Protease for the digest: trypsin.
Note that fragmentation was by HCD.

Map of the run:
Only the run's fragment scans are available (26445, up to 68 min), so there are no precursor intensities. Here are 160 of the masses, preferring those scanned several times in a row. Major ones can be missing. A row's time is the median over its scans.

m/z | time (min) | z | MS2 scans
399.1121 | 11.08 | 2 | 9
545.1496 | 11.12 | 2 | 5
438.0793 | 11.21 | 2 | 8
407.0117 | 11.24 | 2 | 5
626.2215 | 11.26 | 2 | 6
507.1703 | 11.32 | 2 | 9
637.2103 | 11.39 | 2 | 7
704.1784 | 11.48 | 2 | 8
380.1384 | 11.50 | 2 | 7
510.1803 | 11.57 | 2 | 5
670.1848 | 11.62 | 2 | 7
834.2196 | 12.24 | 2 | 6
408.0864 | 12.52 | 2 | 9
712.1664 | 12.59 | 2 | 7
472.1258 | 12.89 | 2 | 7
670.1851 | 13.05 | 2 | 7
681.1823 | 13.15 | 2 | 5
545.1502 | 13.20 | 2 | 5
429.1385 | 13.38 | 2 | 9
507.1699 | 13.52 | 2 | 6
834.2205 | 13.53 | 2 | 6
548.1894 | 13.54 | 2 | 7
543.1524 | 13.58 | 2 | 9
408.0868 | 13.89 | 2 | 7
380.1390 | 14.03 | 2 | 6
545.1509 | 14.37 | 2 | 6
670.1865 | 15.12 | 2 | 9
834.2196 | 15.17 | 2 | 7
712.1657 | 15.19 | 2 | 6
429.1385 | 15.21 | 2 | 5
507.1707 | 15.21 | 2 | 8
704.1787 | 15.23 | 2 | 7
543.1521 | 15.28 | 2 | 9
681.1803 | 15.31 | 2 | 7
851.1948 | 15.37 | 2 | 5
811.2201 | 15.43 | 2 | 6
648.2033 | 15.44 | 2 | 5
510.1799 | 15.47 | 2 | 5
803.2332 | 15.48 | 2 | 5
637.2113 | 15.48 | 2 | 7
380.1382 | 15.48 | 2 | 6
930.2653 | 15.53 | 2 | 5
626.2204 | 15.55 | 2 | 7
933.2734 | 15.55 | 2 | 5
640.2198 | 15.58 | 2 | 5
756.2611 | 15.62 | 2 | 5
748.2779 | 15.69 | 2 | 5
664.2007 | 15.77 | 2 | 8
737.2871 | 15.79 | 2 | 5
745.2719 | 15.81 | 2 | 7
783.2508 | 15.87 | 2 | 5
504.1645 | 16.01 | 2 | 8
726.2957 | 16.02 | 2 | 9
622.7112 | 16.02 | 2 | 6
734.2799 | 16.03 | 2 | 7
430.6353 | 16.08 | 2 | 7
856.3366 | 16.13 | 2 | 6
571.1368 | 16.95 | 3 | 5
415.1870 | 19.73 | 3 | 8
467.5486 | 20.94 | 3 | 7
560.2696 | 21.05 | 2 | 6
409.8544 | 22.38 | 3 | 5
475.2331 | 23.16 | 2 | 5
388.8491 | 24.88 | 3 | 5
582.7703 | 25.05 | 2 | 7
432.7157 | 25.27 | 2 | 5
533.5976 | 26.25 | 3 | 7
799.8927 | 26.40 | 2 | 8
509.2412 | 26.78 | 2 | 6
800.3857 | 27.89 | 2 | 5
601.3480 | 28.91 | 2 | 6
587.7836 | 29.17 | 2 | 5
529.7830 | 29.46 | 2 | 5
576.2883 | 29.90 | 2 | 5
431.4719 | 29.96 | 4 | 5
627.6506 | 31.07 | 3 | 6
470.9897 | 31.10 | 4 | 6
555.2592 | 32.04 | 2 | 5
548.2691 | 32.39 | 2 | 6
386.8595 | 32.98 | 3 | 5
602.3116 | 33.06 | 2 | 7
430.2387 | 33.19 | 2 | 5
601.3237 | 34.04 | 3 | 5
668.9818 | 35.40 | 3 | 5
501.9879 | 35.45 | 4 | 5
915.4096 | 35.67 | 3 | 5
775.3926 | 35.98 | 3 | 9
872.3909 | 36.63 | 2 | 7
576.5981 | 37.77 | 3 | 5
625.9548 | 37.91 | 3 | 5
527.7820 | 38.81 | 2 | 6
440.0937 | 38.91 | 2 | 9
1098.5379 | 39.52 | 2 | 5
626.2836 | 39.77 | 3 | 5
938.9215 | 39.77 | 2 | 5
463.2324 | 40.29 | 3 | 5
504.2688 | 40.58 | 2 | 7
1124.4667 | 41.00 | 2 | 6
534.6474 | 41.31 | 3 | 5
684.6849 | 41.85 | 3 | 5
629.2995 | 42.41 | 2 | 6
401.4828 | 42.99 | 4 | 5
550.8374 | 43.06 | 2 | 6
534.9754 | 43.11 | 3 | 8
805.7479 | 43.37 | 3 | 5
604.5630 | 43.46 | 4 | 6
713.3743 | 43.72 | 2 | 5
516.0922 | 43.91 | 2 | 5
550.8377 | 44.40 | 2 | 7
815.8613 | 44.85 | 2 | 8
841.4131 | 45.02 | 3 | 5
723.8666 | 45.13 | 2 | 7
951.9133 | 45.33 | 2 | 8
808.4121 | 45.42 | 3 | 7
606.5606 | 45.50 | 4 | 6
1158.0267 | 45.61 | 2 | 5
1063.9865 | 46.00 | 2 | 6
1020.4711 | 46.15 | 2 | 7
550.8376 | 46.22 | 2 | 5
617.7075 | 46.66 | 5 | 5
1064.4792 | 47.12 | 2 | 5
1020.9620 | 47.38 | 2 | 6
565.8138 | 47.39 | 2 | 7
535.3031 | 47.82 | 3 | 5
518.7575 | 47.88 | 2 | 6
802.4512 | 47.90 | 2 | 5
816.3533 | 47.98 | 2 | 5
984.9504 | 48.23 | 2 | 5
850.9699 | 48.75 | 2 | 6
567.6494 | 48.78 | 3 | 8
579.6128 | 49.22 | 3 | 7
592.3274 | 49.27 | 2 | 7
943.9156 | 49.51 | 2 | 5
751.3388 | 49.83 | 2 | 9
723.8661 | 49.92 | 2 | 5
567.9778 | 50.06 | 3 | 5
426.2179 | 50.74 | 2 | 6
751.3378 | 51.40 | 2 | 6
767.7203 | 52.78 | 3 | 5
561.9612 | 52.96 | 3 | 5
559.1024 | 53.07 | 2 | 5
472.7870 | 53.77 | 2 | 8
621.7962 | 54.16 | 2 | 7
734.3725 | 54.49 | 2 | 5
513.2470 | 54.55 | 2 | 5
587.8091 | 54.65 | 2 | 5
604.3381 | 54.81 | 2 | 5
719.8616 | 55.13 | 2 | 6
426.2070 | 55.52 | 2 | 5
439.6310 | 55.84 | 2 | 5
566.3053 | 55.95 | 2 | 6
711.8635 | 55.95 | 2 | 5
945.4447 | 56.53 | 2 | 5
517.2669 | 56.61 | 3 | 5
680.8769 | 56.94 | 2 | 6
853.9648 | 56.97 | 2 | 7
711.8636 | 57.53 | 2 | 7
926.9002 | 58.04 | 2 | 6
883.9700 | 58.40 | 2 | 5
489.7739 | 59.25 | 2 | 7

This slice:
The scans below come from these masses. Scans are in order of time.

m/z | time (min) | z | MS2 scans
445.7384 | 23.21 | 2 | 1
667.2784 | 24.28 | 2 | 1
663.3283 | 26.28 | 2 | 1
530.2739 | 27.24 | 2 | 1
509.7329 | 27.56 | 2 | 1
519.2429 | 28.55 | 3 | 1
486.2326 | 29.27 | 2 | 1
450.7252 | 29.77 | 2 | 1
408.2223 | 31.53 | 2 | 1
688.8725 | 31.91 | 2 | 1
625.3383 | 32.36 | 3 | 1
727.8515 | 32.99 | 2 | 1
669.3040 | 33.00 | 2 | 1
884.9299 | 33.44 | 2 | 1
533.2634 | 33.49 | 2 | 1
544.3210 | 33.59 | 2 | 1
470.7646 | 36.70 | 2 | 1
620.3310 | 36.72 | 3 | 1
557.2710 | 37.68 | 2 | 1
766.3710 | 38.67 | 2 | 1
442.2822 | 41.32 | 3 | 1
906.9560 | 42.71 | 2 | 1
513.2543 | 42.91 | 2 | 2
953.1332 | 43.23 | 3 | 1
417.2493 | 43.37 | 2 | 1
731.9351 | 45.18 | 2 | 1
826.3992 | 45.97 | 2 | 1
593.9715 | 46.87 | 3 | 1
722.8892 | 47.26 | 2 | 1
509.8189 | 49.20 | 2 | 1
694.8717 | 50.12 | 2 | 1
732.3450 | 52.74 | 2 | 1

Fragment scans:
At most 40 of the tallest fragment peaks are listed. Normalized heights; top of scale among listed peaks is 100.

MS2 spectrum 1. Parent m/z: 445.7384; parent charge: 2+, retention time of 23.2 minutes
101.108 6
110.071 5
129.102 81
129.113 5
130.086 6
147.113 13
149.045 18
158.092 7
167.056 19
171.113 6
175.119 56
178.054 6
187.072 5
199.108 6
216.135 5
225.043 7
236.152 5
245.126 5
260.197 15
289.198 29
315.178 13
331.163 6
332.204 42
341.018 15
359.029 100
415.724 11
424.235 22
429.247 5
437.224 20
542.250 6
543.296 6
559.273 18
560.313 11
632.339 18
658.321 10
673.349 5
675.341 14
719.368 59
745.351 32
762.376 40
Peak identities: 175.119: y1, 332.204: y2, 762.376: y6, 745.351: y6-NH3, 437.224: prec-NH3++, 559.273: b5, 675.341: y5, 315.178: y2-NH3, 560.313: y4, 658.321: y5-NH3, 158.092: y1-NH3, 331.163: b3, 542.250: b5-NH3, 101.108: a1, 543.296: y4-NH3, 199.108: b2-NH3, 216.135: b2, 129.113: immonium R
Peptide call: KSDIDR(cit)R 90%

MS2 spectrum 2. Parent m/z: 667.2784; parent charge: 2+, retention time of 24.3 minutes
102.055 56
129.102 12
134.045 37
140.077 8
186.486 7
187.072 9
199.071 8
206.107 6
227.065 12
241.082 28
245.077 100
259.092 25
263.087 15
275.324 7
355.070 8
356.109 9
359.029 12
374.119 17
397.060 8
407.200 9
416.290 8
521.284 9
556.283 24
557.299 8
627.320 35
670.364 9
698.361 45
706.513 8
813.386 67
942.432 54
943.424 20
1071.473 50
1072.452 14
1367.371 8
Peak identities: 245.077: y2-H2O, 813.386: b10, 102.055: immonium E, 942.432: b11, 1071.473: b12, 698.361: b9, 134.045: y1, 627.320: b8, 241.082: internal EE-H2O, 259.092: internal EE, 556.283: b7, 374.119: y3-H2O, 263.087: y2, 670.364: a9, 407.200: b10++, 187.072: internal AD
Peptide call: KGQGGGAAADEEED 99%

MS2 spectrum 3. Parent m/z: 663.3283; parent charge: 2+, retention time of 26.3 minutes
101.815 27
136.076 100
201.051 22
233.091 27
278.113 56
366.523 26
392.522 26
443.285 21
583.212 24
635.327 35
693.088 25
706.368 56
Peak identities: 136.076: immonium Y, 706.368: y7, 278.113: b2, 635.327: y6
Peptide call: YNAN(deam)RASSVQSK 30%; else YNANRASSVQ(deam)SK 5%

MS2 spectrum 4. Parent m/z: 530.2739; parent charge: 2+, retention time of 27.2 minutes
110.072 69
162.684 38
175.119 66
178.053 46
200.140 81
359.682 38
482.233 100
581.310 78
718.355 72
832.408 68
Peak identities: 482.233: y4, 200.140: a2, 581.310: y5, 718.355: y6, 110.072: immonium H, 832.408: y7, 175.119: y1, 359.682: y6++
Peptide call: NLNHVSYGR 80%

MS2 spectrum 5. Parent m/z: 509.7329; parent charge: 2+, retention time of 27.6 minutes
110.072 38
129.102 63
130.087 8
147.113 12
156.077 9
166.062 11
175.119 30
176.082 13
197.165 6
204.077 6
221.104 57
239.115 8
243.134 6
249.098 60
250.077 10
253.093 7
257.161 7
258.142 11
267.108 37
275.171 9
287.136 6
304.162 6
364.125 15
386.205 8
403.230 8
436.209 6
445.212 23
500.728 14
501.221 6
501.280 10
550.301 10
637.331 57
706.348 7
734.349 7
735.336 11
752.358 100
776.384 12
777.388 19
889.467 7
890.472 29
Peak identities: 752.358: y6, 249.098: b2-H2O, 637.331: y5, 110.072: immonium H, 267.108: b2, 175.119: y1, 445.212: y7++, 364.125: b3-H2O, 500.728: prec-H2O++, 735.336: y6-NH3, 550.301: y4, 403.230: y3, 239.115: a2, 386.205: y3-NH3, 734.349: y6-H2O, 253.093: internal HN(deam), 287.136: y2-NH3, 304.162: y2, 501.221: prec-NH3++, 436.209: y7-H2O++
Peptide call: EHN(deam)SFVER 99%

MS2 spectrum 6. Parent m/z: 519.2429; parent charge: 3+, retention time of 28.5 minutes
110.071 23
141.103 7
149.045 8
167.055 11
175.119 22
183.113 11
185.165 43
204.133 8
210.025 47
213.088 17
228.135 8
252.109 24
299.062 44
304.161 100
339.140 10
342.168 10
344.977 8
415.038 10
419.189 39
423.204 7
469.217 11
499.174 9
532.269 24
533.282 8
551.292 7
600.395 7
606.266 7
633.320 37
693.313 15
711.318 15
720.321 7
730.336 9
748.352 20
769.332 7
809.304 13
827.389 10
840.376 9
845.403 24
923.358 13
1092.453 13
Peak identities: 304.161: y2, 185.165: a2, 419.189: y3, 633.320: y5, 845.403: y7, 252.109: internal NH, 532.269: y4, 110.071: immonium H, 175.119: y1, 748.352: y6, 213.088: internal PD, 711.318: b6, 693.313: b6-H2O, 1092.453: y9, 339.140: internal NHS, 827.389: y7-H2O, 499.174: internal NHSC(cam), 730.336: y6-H2O, 533.282: b5-H2O, 228.135: internal IN, 720.321: y12-NH3++, 423.204: y7++, 551.292: b5, 606.266: y10-H2O++
Peptide call: VINHSC(cam)PDTIDER 99%

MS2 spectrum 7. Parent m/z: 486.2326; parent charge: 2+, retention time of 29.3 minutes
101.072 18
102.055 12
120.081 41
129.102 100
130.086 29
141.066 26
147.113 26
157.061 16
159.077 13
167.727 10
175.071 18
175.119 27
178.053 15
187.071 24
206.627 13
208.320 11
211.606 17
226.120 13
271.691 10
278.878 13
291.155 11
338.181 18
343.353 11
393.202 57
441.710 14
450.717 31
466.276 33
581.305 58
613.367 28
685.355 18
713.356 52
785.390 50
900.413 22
Peak identities: 581.305: y4, 393.202: y6++, 785.390: y6, 120.081: immonium F, 466.276: y3, 450.717: y7++, 175.119: y1, 187.071: b2, 900.413: y7, 338.181: y2, 441.710: y7-H2O++, 159.077: a2, 291.155: y4++
Peptide call: ADGFDKYR 99%

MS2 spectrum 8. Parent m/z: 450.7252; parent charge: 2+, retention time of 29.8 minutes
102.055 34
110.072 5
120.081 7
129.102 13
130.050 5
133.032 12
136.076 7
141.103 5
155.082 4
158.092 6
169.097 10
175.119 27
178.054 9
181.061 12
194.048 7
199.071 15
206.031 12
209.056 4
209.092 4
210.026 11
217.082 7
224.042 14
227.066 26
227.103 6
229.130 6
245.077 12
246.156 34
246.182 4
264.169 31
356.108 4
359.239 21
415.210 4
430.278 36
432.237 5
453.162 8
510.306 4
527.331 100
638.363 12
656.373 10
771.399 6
Peak identities: 527.331: y5, 430.278: y4, 102.055: a1, 246.156: y2, 264.169: y5++, 175.119: y1, 227.066: b2-H2O, 359.239: y3, 638.363: y6-H2O, 245.077: b2, 656.373: y6, 169.097: internal PA, 453.162: b4-H2O, 217.082: a2, 771.399: y7, 227.103: internal EP, 229.130: y2-NH3, 158.092: y1-NH3, 141.103: internal PA-CO, 510.306: y5-NH3, 209.092: internal EP-H2O, 356.108: b3-H2O
Peptide call: EDEPAIAR 99%

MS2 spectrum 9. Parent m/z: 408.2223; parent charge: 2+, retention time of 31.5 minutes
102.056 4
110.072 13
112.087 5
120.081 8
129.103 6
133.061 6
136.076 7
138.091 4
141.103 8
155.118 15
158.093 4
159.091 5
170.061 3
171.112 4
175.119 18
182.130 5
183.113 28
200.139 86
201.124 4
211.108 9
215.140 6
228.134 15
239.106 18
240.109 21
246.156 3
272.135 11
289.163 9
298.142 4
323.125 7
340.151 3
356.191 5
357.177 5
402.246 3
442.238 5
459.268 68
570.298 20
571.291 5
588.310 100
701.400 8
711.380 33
Peak identities: 588.310: y5, 200.139: a2, 459.268: y4, 570.298: y5-H2O, 175.119: y1, 228.134: b2, 272.135: y2-NH3, 211.108: b2-NH3, 289.163: y2, 701.400: y6, 357.177: b3, 442.238: y4-NH3, 112.087: immonium R-NH3, 102.056: immonium E, 158.093: y1-NH3, 171.112: internal GL, 402.246: y3, 340.151: b3-NH3
Peptide call: NLEGLNR 98%

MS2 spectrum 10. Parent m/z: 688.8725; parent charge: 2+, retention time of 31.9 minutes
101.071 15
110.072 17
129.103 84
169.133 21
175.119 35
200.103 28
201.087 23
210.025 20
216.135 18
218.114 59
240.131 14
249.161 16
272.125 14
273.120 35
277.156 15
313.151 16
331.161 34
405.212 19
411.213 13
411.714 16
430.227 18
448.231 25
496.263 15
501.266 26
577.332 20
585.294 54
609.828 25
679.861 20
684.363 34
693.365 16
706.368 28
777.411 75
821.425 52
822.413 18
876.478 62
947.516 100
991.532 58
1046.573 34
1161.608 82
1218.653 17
Peak identities: 947.516: y9, 1161.608: y11, 777.411: y7, 876.478: y8, 175.119: y1, 1046.573: y10, 331.161: b3, 706.368: y6, 501.266: b5, 201.087: internal AE, 577.332: y5, 679.861: prec-H2O++, 216.135: b2, 430.227: b4, 313.151: b3-H2O
Peptide call: SKDVAVAETSLTR 99%

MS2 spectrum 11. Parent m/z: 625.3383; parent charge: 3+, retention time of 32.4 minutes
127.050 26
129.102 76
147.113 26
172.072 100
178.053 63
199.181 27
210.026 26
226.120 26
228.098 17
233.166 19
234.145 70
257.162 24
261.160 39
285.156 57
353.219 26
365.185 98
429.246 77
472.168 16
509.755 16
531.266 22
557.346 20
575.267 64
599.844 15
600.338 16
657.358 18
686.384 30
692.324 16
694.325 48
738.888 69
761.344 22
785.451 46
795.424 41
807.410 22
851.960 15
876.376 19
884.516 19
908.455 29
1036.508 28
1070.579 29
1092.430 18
Peak identities: 172.072: b2, 429.246: y4, 129.102: y1-H2O, 738.888: y13++, 285.156: b3, 785.451: y7, 795.424: y14++, 686.384: y6, 1070.579: y10, 147.113: y1, 226.120: internal PQ, 257.162: a3, 557.346: y5, 884.516: y8, 657.358: y12++, 599.844: y11++
Peptide call: GNLIYDKGEVVEKPQGK 99%

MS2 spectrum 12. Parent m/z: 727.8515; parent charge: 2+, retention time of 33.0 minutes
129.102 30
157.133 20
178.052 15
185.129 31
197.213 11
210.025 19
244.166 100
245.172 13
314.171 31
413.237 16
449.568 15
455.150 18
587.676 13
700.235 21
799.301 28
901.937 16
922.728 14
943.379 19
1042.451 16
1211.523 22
Peak identities: 244.166: y2, 314.171: b3, 185.129: b2, 129.102: y1-H2O, 1211.523: b11, 157.133: a2, 943.379: y8, 455.150: internal HDSD, 1042.451: y9, 413.237: b4
Peptide call: LAEVVNMHDSDPK 90%

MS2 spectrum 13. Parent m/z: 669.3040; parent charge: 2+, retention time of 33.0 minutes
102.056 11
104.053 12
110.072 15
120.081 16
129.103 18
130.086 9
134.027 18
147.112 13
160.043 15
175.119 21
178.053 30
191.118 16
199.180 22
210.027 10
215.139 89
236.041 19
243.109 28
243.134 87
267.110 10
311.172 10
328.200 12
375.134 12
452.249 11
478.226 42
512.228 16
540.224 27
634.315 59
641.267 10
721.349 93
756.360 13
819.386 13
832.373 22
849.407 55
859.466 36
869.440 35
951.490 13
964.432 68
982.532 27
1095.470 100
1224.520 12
Peak identities: 1095.470: y10, 721.349: y7, 215.139: a2, 243.134: b2, 964.432: y9, 634.315: y6, 849.407: y8, 478.226: y4, 832.373: y8-NH3, 175.119: y1, 375.134: internal MDQ, 1224.520: y11, 104.053: immonium M, 102.056: immonium E
Peptide call: LEMDQSGVSSER 99%

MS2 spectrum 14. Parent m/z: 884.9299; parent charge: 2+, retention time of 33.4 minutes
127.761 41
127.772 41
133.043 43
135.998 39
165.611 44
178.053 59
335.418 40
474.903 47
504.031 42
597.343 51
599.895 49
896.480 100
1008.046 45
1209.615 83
Peak identities: 896.480: y8, 1209.615: y11, 597.343: y5, 133.043: immonium C(cam)
Peptide call: ALC(cam)TNPTDPTTPQQPK 60%

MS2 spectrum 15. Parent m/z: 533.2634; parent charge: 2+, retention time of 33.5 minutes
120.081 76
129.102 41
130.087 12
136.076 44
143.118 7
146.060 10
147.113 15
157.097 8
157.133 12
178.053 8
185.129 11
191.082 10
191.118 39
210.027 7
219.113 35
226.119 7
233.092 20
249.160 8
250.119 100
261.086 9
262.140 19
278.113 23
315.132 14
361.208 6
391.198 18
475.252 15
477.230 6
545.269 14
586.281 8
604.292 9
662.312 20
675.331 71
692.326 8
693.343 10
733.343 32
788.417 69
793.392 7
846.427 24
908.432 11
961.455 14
Peak identities: 250.119: a2, 675.331: y6, 788.417: y7, 136.076: immonium Y, 129.102: y1-H2O, 278.113: b2, 262.140: y2, 391.198: b3, 475.252: y4, 147.113: y1, 315.132: internal AEN, 130.087: y1-NH3, 157.133: internal LA-CO, 185.129: internal LA, 604.292: y5, 261.086: b2-NH3, 586.281: y5-H2O, 361.208: y3
Peptide call: NYLAENVDK 99%
Apparently also in the isolation window: FALAANNSEK [z=2] - 219.113: b2, 477.230: y4, 662.312: y6, 733.343: y7, 846.427: y8

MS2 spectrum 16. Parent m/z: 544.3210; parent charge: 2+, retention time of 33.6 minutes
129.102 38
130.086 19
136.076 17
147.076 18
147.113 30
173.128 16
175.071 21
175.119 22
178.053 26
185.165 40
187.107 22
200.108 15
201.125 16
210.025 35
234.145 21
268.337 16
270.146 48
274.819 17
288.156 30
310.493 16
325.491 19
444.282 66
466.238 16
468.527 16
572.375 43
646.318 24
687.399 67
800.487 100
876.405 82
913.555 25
Peak identities: 800.487: y7, 687.399: y6, 444.282: y4, 270.146: b3-H2O, 572.375: y5, 129.102: y1-H2O, 147.113: y1, 288.156: b3, 234.145: y2, 175.071: b2, 130.086: y1-NH3, 147.076: a2, 201.125: internal SI, 173.128: internal SI-CO
Peptide call: SSILDKPLSK 99%

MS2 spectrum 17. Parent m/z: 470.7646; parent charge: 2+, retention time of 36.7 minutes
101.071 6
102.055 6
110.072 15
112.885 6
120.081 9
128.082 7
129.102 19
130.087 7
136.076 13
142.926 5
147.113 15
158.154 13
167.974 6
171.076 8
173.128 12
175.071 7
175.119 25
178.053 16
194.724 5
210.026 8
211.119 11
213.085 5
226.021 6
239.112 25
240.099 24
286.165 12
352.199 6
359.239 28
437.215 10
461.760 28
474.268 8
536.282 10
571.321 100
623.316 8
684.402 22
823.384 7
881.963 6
Peak identities: 571.321: y5, 359.239: y3, 461.760: prec-H2O++, 175.119: y1, 239.112: b2-H2O, 240.099: b2-NH3, 684.402: y6, 286.165: y5++, 474.268: y4, 352.199: b3-H2O, 101.071: a1, 213.085: internal PD
Peptide call: QQIPDLAR 95%

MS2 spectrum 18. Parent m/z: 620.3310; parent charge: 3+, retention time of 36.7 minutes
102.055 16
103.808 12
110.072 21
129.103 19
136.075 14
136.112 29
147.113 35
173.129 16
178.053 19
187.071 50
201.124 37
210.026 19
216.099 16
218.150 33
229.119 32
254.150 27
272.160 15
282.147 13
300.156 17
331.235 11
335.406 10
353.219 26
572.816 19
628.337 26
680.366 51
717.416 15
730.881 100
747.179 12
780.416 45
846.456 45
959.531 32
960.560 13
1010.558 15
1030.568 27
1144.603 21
Peak identities: 730.881: y13++, 680.366: y12++, 187.071: b2, 846.456: y7, 780.416: y14++, 201.124: y2-NH3, 147.113: y1, 218.150: y2, 959.531: y8, 1030.568: y9, 628.337: y11-NH3++, 129.103: y1-H2O, 572.816: y10++, 300.156: b3, 102.055: a1, 216.099: internal SQ, 717.416: y6, 272.160: a3, 282.147: b3-H2O, 331.235: y3
Peptide call: EGIVTSQNAIEKEEIAK 99%

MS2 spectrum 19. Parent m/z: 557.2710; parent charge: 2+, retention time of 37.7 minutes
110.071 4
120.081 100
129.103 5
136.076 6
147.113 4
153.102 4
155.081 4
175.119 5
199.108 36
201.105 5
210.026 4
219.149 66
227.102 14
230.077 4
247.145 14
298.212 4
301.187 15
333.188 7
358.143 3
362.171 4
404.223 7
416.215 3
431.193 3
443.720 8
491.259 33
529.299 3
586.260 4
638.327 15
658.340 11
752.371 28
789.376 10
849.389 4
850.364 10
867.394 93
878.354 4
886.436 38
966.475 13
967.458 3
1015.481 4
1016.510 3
Peak identities: 120.081: immonium F, 867.394: y8, 219.149: a2, 491.259: y5, 752.371: y7, 638.327: y6, 247.145: b2, 966.475: y9, 850.364: y8-NH3, 404.223: y4, 333.188: y3, 175.119: y1, 362.171: b3, 849.389: y8-H2O, 230.077: internal DN
Peptide call: FVDNFSAGTR 99%

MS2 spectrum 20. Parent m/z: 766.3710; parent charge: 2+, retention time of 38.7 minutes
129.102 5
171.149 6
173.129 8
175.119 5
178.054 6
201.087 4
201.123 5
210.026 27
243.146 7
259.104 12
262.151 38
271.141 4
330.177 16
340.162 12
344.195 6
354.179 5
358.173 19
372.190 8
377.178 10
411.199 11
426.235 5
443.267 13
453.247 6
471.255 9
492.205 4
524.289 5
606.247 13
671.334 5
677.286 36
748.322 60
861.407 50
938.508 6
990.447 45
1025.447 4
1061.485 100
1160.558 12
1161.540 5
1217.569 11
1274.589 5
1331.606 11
Peak identities: 1061.485: y10, 748.322: y7, 861.407: y8, 990.447: y9, 262.151: y2, 677.286: y6, 606.247: y5, 259.104: internal SGGG, 1160.558: y11, 1331.606: y14, 1217.569: y12, 377.178: y3, 471.255: b6, 173.129: a2, 372.190: b5, 344.195: a5, 453.247: b6-H2O, 671.334: b8, 201.123: b2, 1274.589: y13, 175.119: y1, 354.179: b5-H2O, 271.141: internal GGGV, 492.205: y4, 201.087: internal AE
Peptide call: LSGGGVAELAANDDSR 99%

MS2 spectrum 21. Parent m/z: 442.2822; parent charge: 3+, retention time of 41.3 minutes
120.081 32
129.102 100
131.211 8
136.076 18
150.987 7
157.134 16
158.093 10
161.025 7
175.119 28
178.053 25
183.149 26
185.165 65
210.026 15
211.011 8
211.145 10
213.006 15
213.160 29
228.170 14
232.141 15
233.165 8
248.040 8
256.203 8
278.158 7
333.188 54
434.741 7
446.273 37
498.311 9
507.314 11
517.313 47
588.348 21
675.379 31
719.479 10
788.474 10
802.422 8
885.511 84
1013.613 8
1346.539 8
Peak identities: 885.511: y9, 185.165: a2, 333.188: y3, 517.313: y5, 446.273: y4, 675.379: y7, 213.160: b2, 175.119: y1, 183.149: internal PL-CO, 588.348: y6, 232.141: y2, 228.170: internal VK, 507.314: y10++, 719.479: b7-H2O, 211.145: internal PL, 158.093: y1-NH3, 1013.613: y10
Peptide call: VLVKPLSAALTGR 99%

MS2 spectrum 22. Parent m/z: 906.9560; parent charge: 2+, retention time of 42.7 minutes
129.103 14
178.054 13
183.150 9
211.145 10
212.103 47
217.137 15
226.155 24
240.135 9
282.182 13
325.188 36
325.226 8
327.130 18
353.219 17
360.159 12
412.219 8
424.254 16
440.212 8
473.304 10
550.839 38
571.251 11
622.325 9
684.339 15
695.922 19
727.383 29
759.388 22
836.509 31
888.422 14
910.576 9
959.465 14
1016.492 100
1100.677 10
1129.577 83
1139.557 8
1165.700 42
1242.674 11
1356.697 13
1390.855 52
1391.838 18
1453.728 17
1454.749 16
Peak identities: 1016.492: y9, 1129.577: y10, 212.103: internal PN, 325.188: internal PNI, 727.383: y13++, 759.388: y6, 327.130: internal DPN, 1453.728: y13, 684.339: b6, 217.137: a2, 959.465: y8, 888.422: y7, 1356.697: y12, 360.159: b3, 571.251: b5, 1242.674: y11, 622.325: y5, 440.212: internal DPNI
Peptide call: IMDPNIIGAEHYNVAR 99%
Apparently also in the isolation window: AAPLAPKPGTPLQVGVGLK [z=2] - 240.135: b3, 353.219: b4, 424.254: b5, 473.304: y5, 910.576: y9

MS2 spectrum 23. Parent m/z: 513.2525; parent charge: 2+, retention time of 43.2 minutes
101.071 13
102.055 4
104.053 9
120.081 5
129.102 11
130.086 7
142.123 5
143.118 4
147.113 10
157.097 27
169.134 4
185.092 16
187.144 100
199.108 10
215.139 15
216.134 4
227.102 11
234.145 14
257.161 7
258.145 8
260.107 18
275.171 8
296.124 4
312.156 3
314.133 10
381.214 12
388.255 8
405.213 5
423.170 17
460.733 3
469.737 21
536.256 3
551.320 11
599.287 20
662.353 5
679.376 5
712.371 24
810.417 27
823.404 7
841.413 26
Peak identities: 157.097: a2, 841.413: y7, 712.371: y6, 469.737: y8++, 599.287: y5, 185.092: b2, 234.145: y2, 381.214: y3, 227.102: internal PE, 129.102: y1-H2O, 314.133: b3, 147.113: y1, 199.108: internal PE-CO, 104.053: immonium M, 823.404: y7-H2O, 130.086: y1-NH3, 120.081: immonium F, 102.055: immonium E, 296.124: b3-H2O, 216.134: y2-H2O, 460.733: y8-H2O++
Peptide call: SPELSMFSK 99%

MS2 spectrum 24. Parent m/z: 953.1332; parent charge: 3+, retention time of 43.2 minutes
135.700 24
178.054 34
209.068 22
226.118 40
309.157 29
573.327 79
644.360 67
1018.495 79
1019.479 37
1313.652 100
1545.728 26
Peak identities: 1313.652: y12, 573.327: y5, 1018.495: b9, 644.360: y6, 226.118: internal PQ
Peptide call: LDQHPLQDAPQTAEPDTENLAPSELK 60%

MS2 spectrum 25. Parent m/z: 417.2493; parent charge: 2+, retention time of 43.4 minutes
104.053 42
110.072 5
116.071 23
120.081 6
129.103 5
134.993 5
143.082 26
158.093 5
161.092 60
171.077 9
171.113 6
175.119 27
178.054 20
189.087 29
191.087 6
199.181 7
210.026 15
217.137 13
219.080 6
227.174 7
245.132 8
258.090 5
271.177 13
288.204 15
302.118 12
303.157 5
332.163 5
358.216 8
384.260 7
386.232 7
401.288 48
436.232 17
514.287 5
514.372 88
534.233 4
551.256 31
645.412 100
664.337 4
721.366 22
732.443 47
Peak identities: 645.412: y5, 514.372: y4, 161.092: a2, 401.288: y3, 732.443: y6, 104.053: immonium M, 189.087: b2, 175.119: y1, 288.204: y2, 271.177: y2-NH3, 217.137: internal ML-CO, 302.118: b3-H2O, 171.077: b2-H2O, 245.132: internal ML, 358.216: y6-NH3++, 227.174: internal LI, 199.181: internal LI-CO, 384.260: y3-NH3, 191.087: internal SM-CO, 219.080: internal SM, 158.093: y1-NH3, 332.163: internal SML
Peptide call: TSMLILR 99%

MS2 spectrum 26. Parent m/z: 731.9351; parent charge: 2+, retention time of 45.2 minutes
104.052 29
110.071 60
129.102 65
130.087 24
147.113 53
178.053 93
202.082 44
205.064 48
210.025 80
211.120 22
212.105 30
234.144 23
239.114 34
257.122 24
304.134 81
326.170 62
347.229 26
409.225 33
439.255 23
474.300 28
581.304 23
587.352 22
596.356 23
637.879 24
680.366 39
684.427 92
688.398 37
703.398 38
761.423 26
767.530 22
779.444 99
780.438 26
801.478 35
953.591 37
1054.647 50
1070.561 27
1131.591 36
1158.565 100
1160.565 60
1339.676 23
Peak identities: 779.444: b8, 684.427: y6, 129.102: y1-H2O, 326.170: internal PLD, 110.071: immonium H, 147.113: y1, 1054.647: y10, 680.366: b7, 953.591: y9, 409.225: b4, 474.300: y4, 761.423: b8-H2O, 637.879: y12-H2O++, 130.087: y1-NH3, 581.304: b6, 439.255: internal PLDL, 596.356: y11++, 587.352: y11-H2O++
Peptide call: GITHTAVVPLDLVK 50%; else GLTHTAVVPLDLVK 50%

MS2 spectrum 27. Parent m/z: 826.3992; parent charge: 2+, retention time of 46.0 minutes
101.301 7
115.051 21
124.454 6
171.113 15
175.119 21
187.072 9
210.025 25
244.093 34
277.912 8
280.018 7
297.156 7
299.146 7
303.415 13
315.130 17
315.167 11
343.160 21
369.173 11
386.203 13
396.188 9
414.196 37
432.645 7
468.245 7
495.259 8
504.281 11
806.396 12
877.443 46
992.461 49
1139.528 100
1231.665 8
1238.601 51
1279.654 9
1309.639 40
Peak identities: 1139.528: y10, 1238.601: y11, 992.461: y9, 877.443: y8, 1309.639: y12, 414.196: b5, 244.093: b3, 343.160: b4, 115.051: b2, 175.119: y1, 171.113: internal VA, 386.203: y3-NH3, 806.396: y7, 315.167: a4, 504.281: y4, 187.072: internal GE, 396.188: b5-H2O, 495.259: b6-H2O
Peptide call: GGEVAVFDATNSTLDR 99%

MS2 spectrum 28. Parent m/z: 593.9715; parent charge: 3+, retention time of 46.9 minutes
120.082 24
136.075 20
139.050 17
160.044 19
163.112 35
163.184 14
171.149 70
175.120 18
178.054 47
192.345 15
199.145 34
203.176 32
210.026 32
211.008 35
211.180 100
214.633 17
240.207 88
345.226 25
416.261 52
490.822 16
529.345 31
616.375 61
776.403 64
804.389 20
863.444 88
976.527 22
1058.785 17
Peak identities: 863.444: y8, 171.149: a2, 776.403: y7, 616.375: y6, 416.261: y4, 199.145: b2, 529.345: y5, 345.226: y3, 976.527: y9, 136.075: immonium Y, 804.389: b9, 175.120: y1
Peptide call: VVYGGGAAEISC(cam)SLAVAR 99%

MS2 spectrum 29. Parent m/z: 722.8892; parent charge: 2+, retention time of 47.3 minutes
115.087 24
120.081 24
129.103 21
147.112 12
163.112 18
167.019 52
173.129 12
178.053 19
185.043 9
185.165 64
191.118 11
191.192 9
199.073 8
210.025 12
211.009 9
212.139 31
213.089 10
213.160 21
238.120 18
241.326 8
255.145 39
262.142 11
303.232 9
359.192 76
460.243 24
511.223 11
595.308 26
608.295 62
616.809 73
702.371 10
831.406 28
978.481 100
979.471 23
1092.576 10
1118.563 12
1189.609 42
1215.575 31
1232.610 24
Peak identities: 978.481: y8, 359.192: y3, 185.165: a2, 831.406: y7, 120.081: immonium F, 460.243: y4, 213.160: b2, 129.103: y1-H2O, 147.112: y1, 262.142: y2, 702.371: y6
Peptide call: IVPRFEELTPDK via the M+1 peak 90%

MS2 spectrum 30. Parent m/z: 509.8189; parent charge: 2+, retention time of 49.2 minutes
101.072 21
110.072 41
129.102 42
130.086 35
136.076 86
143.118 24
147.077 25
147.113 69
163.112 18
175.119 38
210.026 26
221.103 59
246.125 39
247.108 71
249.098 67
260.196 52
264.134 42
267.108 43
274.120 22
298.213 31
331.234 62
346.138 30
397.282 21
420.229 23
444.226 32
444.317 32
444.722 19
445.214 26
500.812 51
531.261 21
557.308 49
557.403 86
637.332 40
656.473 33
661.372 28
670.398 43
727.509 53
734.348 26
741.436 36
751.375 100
Peak identities: 136.076: immonium Y, 557.403: y5, 147.113: y1, 331.234: y3, 727.509: y7, 260.196: y2, 500.812: prec-H2O++, 557.308: b5-H2O, 670.398: b6-H2O, 129.102: y1-H2O, 264.134: a2, 741.436: b7-H2O, 130.086: y1-NH3, 656.473: y6, 444.226: b4-H2O, 444.317: y4, 298.213: internal LIA, 346.138: b3-NH3, 445.214: b4-NH3, 274.120: b2-H2O, 397.282: internal AVLI, 101.072: a1
Peptide call: QYAVLIALK 99%

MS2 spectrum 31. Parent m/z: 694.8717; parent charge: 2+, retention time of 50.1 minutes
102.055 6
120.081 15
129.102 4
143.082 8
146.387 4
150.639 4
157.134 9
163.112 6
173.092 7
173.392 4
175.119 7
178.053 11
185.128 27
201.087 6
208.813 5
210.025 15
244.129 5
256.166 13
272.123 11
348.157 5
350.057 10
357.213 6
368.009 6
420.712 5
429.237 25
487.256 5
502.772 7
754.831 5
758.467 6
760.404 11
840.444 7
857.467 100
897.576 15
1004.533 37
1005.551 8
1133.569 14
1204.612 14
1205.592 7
Peak identities: 857.467: y7, 1004.533: y8, 185.128: b2, 429.237: y7++, 120.081: immonium F, 1204.612: y10, 1133.569: y9, 256.166: b3, 272.123: internal AAE, 157.134: a2, 143.082: internal AA, 840.444: y7-NH3, 175.119: y1, 502.772: y8++, 173.092: internal AE-CO, 201.087: internal AE, 102.055: immonium E, 348.157: internal AEF
Peptide call: LAAEFPQC(cam)ALLR 99%

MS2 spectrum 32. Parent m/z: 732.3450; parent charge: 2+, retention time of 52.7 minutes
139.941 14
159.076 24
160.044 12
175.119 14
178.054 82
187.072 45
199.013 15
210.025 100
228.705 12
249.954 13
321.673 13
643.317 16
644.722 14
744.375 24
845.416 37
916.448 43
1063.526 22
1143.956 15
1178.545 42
Peak identities: 187.072: b2, 916.448: y8, 1178.545: y10, 845.416: y7, 159.076: a2, 744.375: y6, 1063.526: y9, 643.317: y5, 175.119: y1
Peptide call: DAVDFATTSFYAR 99%

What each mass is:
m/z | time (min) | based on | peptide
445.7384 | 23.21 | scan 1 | KSDIDR(cit)R
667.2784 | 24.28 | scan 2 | KGQGGGAAADEEED
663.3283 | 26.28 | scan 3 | YNAN(deam)RASSVQSK (only a guess)
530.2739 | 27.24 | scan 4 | NLNHVSYGR (uncertain)
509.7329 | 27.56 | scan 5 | EHN(deam)SFVER
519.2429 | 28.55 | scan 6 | VINHSC(cam)PDTIDER
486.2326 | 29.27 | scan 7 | ADGFDKYR
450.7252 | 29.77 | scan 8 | EDEPAIAR
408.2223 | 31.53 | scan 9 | NLEGLNR
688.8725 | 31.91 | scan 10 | SKDVAVAETSLTR
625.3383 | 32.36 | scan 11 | GNLIYDKGEVVEKPQGK
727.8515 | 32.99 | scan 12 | LAEVVNMHDSDPK
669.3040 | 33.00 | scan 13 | LEMDQSGVSSER
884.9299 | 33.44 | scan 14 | ALC(cam)TNPTDPTTPQQPK (uncertain)
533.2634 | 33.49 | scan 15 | NYLAENVDK
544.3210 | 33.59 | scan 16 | SSILDKPLSK
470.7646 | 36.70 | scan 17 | QQIPDLAR
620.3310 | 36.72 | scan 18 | EGIVTSQNAIEKEEIAK
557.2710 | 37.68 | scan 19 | FVDNFSAGTR
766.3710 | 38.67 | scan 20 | LSGGGVAELAANDDSR
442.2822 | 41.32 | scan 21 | VLVKPLSAALTGR
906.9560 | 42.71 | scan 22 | IMDPNIIGAEHYNVAR
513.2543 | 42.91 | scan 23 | SPELSMFSK
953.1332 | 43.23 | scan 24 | LDQHPLQDAPQTAEPDTENLAPSELK (uncertain)
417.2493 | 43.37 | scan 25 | TSMLILR
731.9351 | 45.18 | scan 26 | GITHTAVVPLDLVK (I or L uncertain)
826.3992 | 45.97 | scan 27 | GGEVAVFDATNSTLDR
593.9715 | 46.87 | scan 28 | VVYGGGAAEISC(cam)SLAVAR
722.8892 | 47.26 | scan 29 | IVPRFEELTPDK via the M+1 peak
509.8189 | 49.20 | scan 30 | QYAVLIALK
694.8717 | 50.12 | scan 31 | LAAEFPQC(cam)ALLR
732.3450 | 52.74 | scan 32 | DAVDFATTSFYAR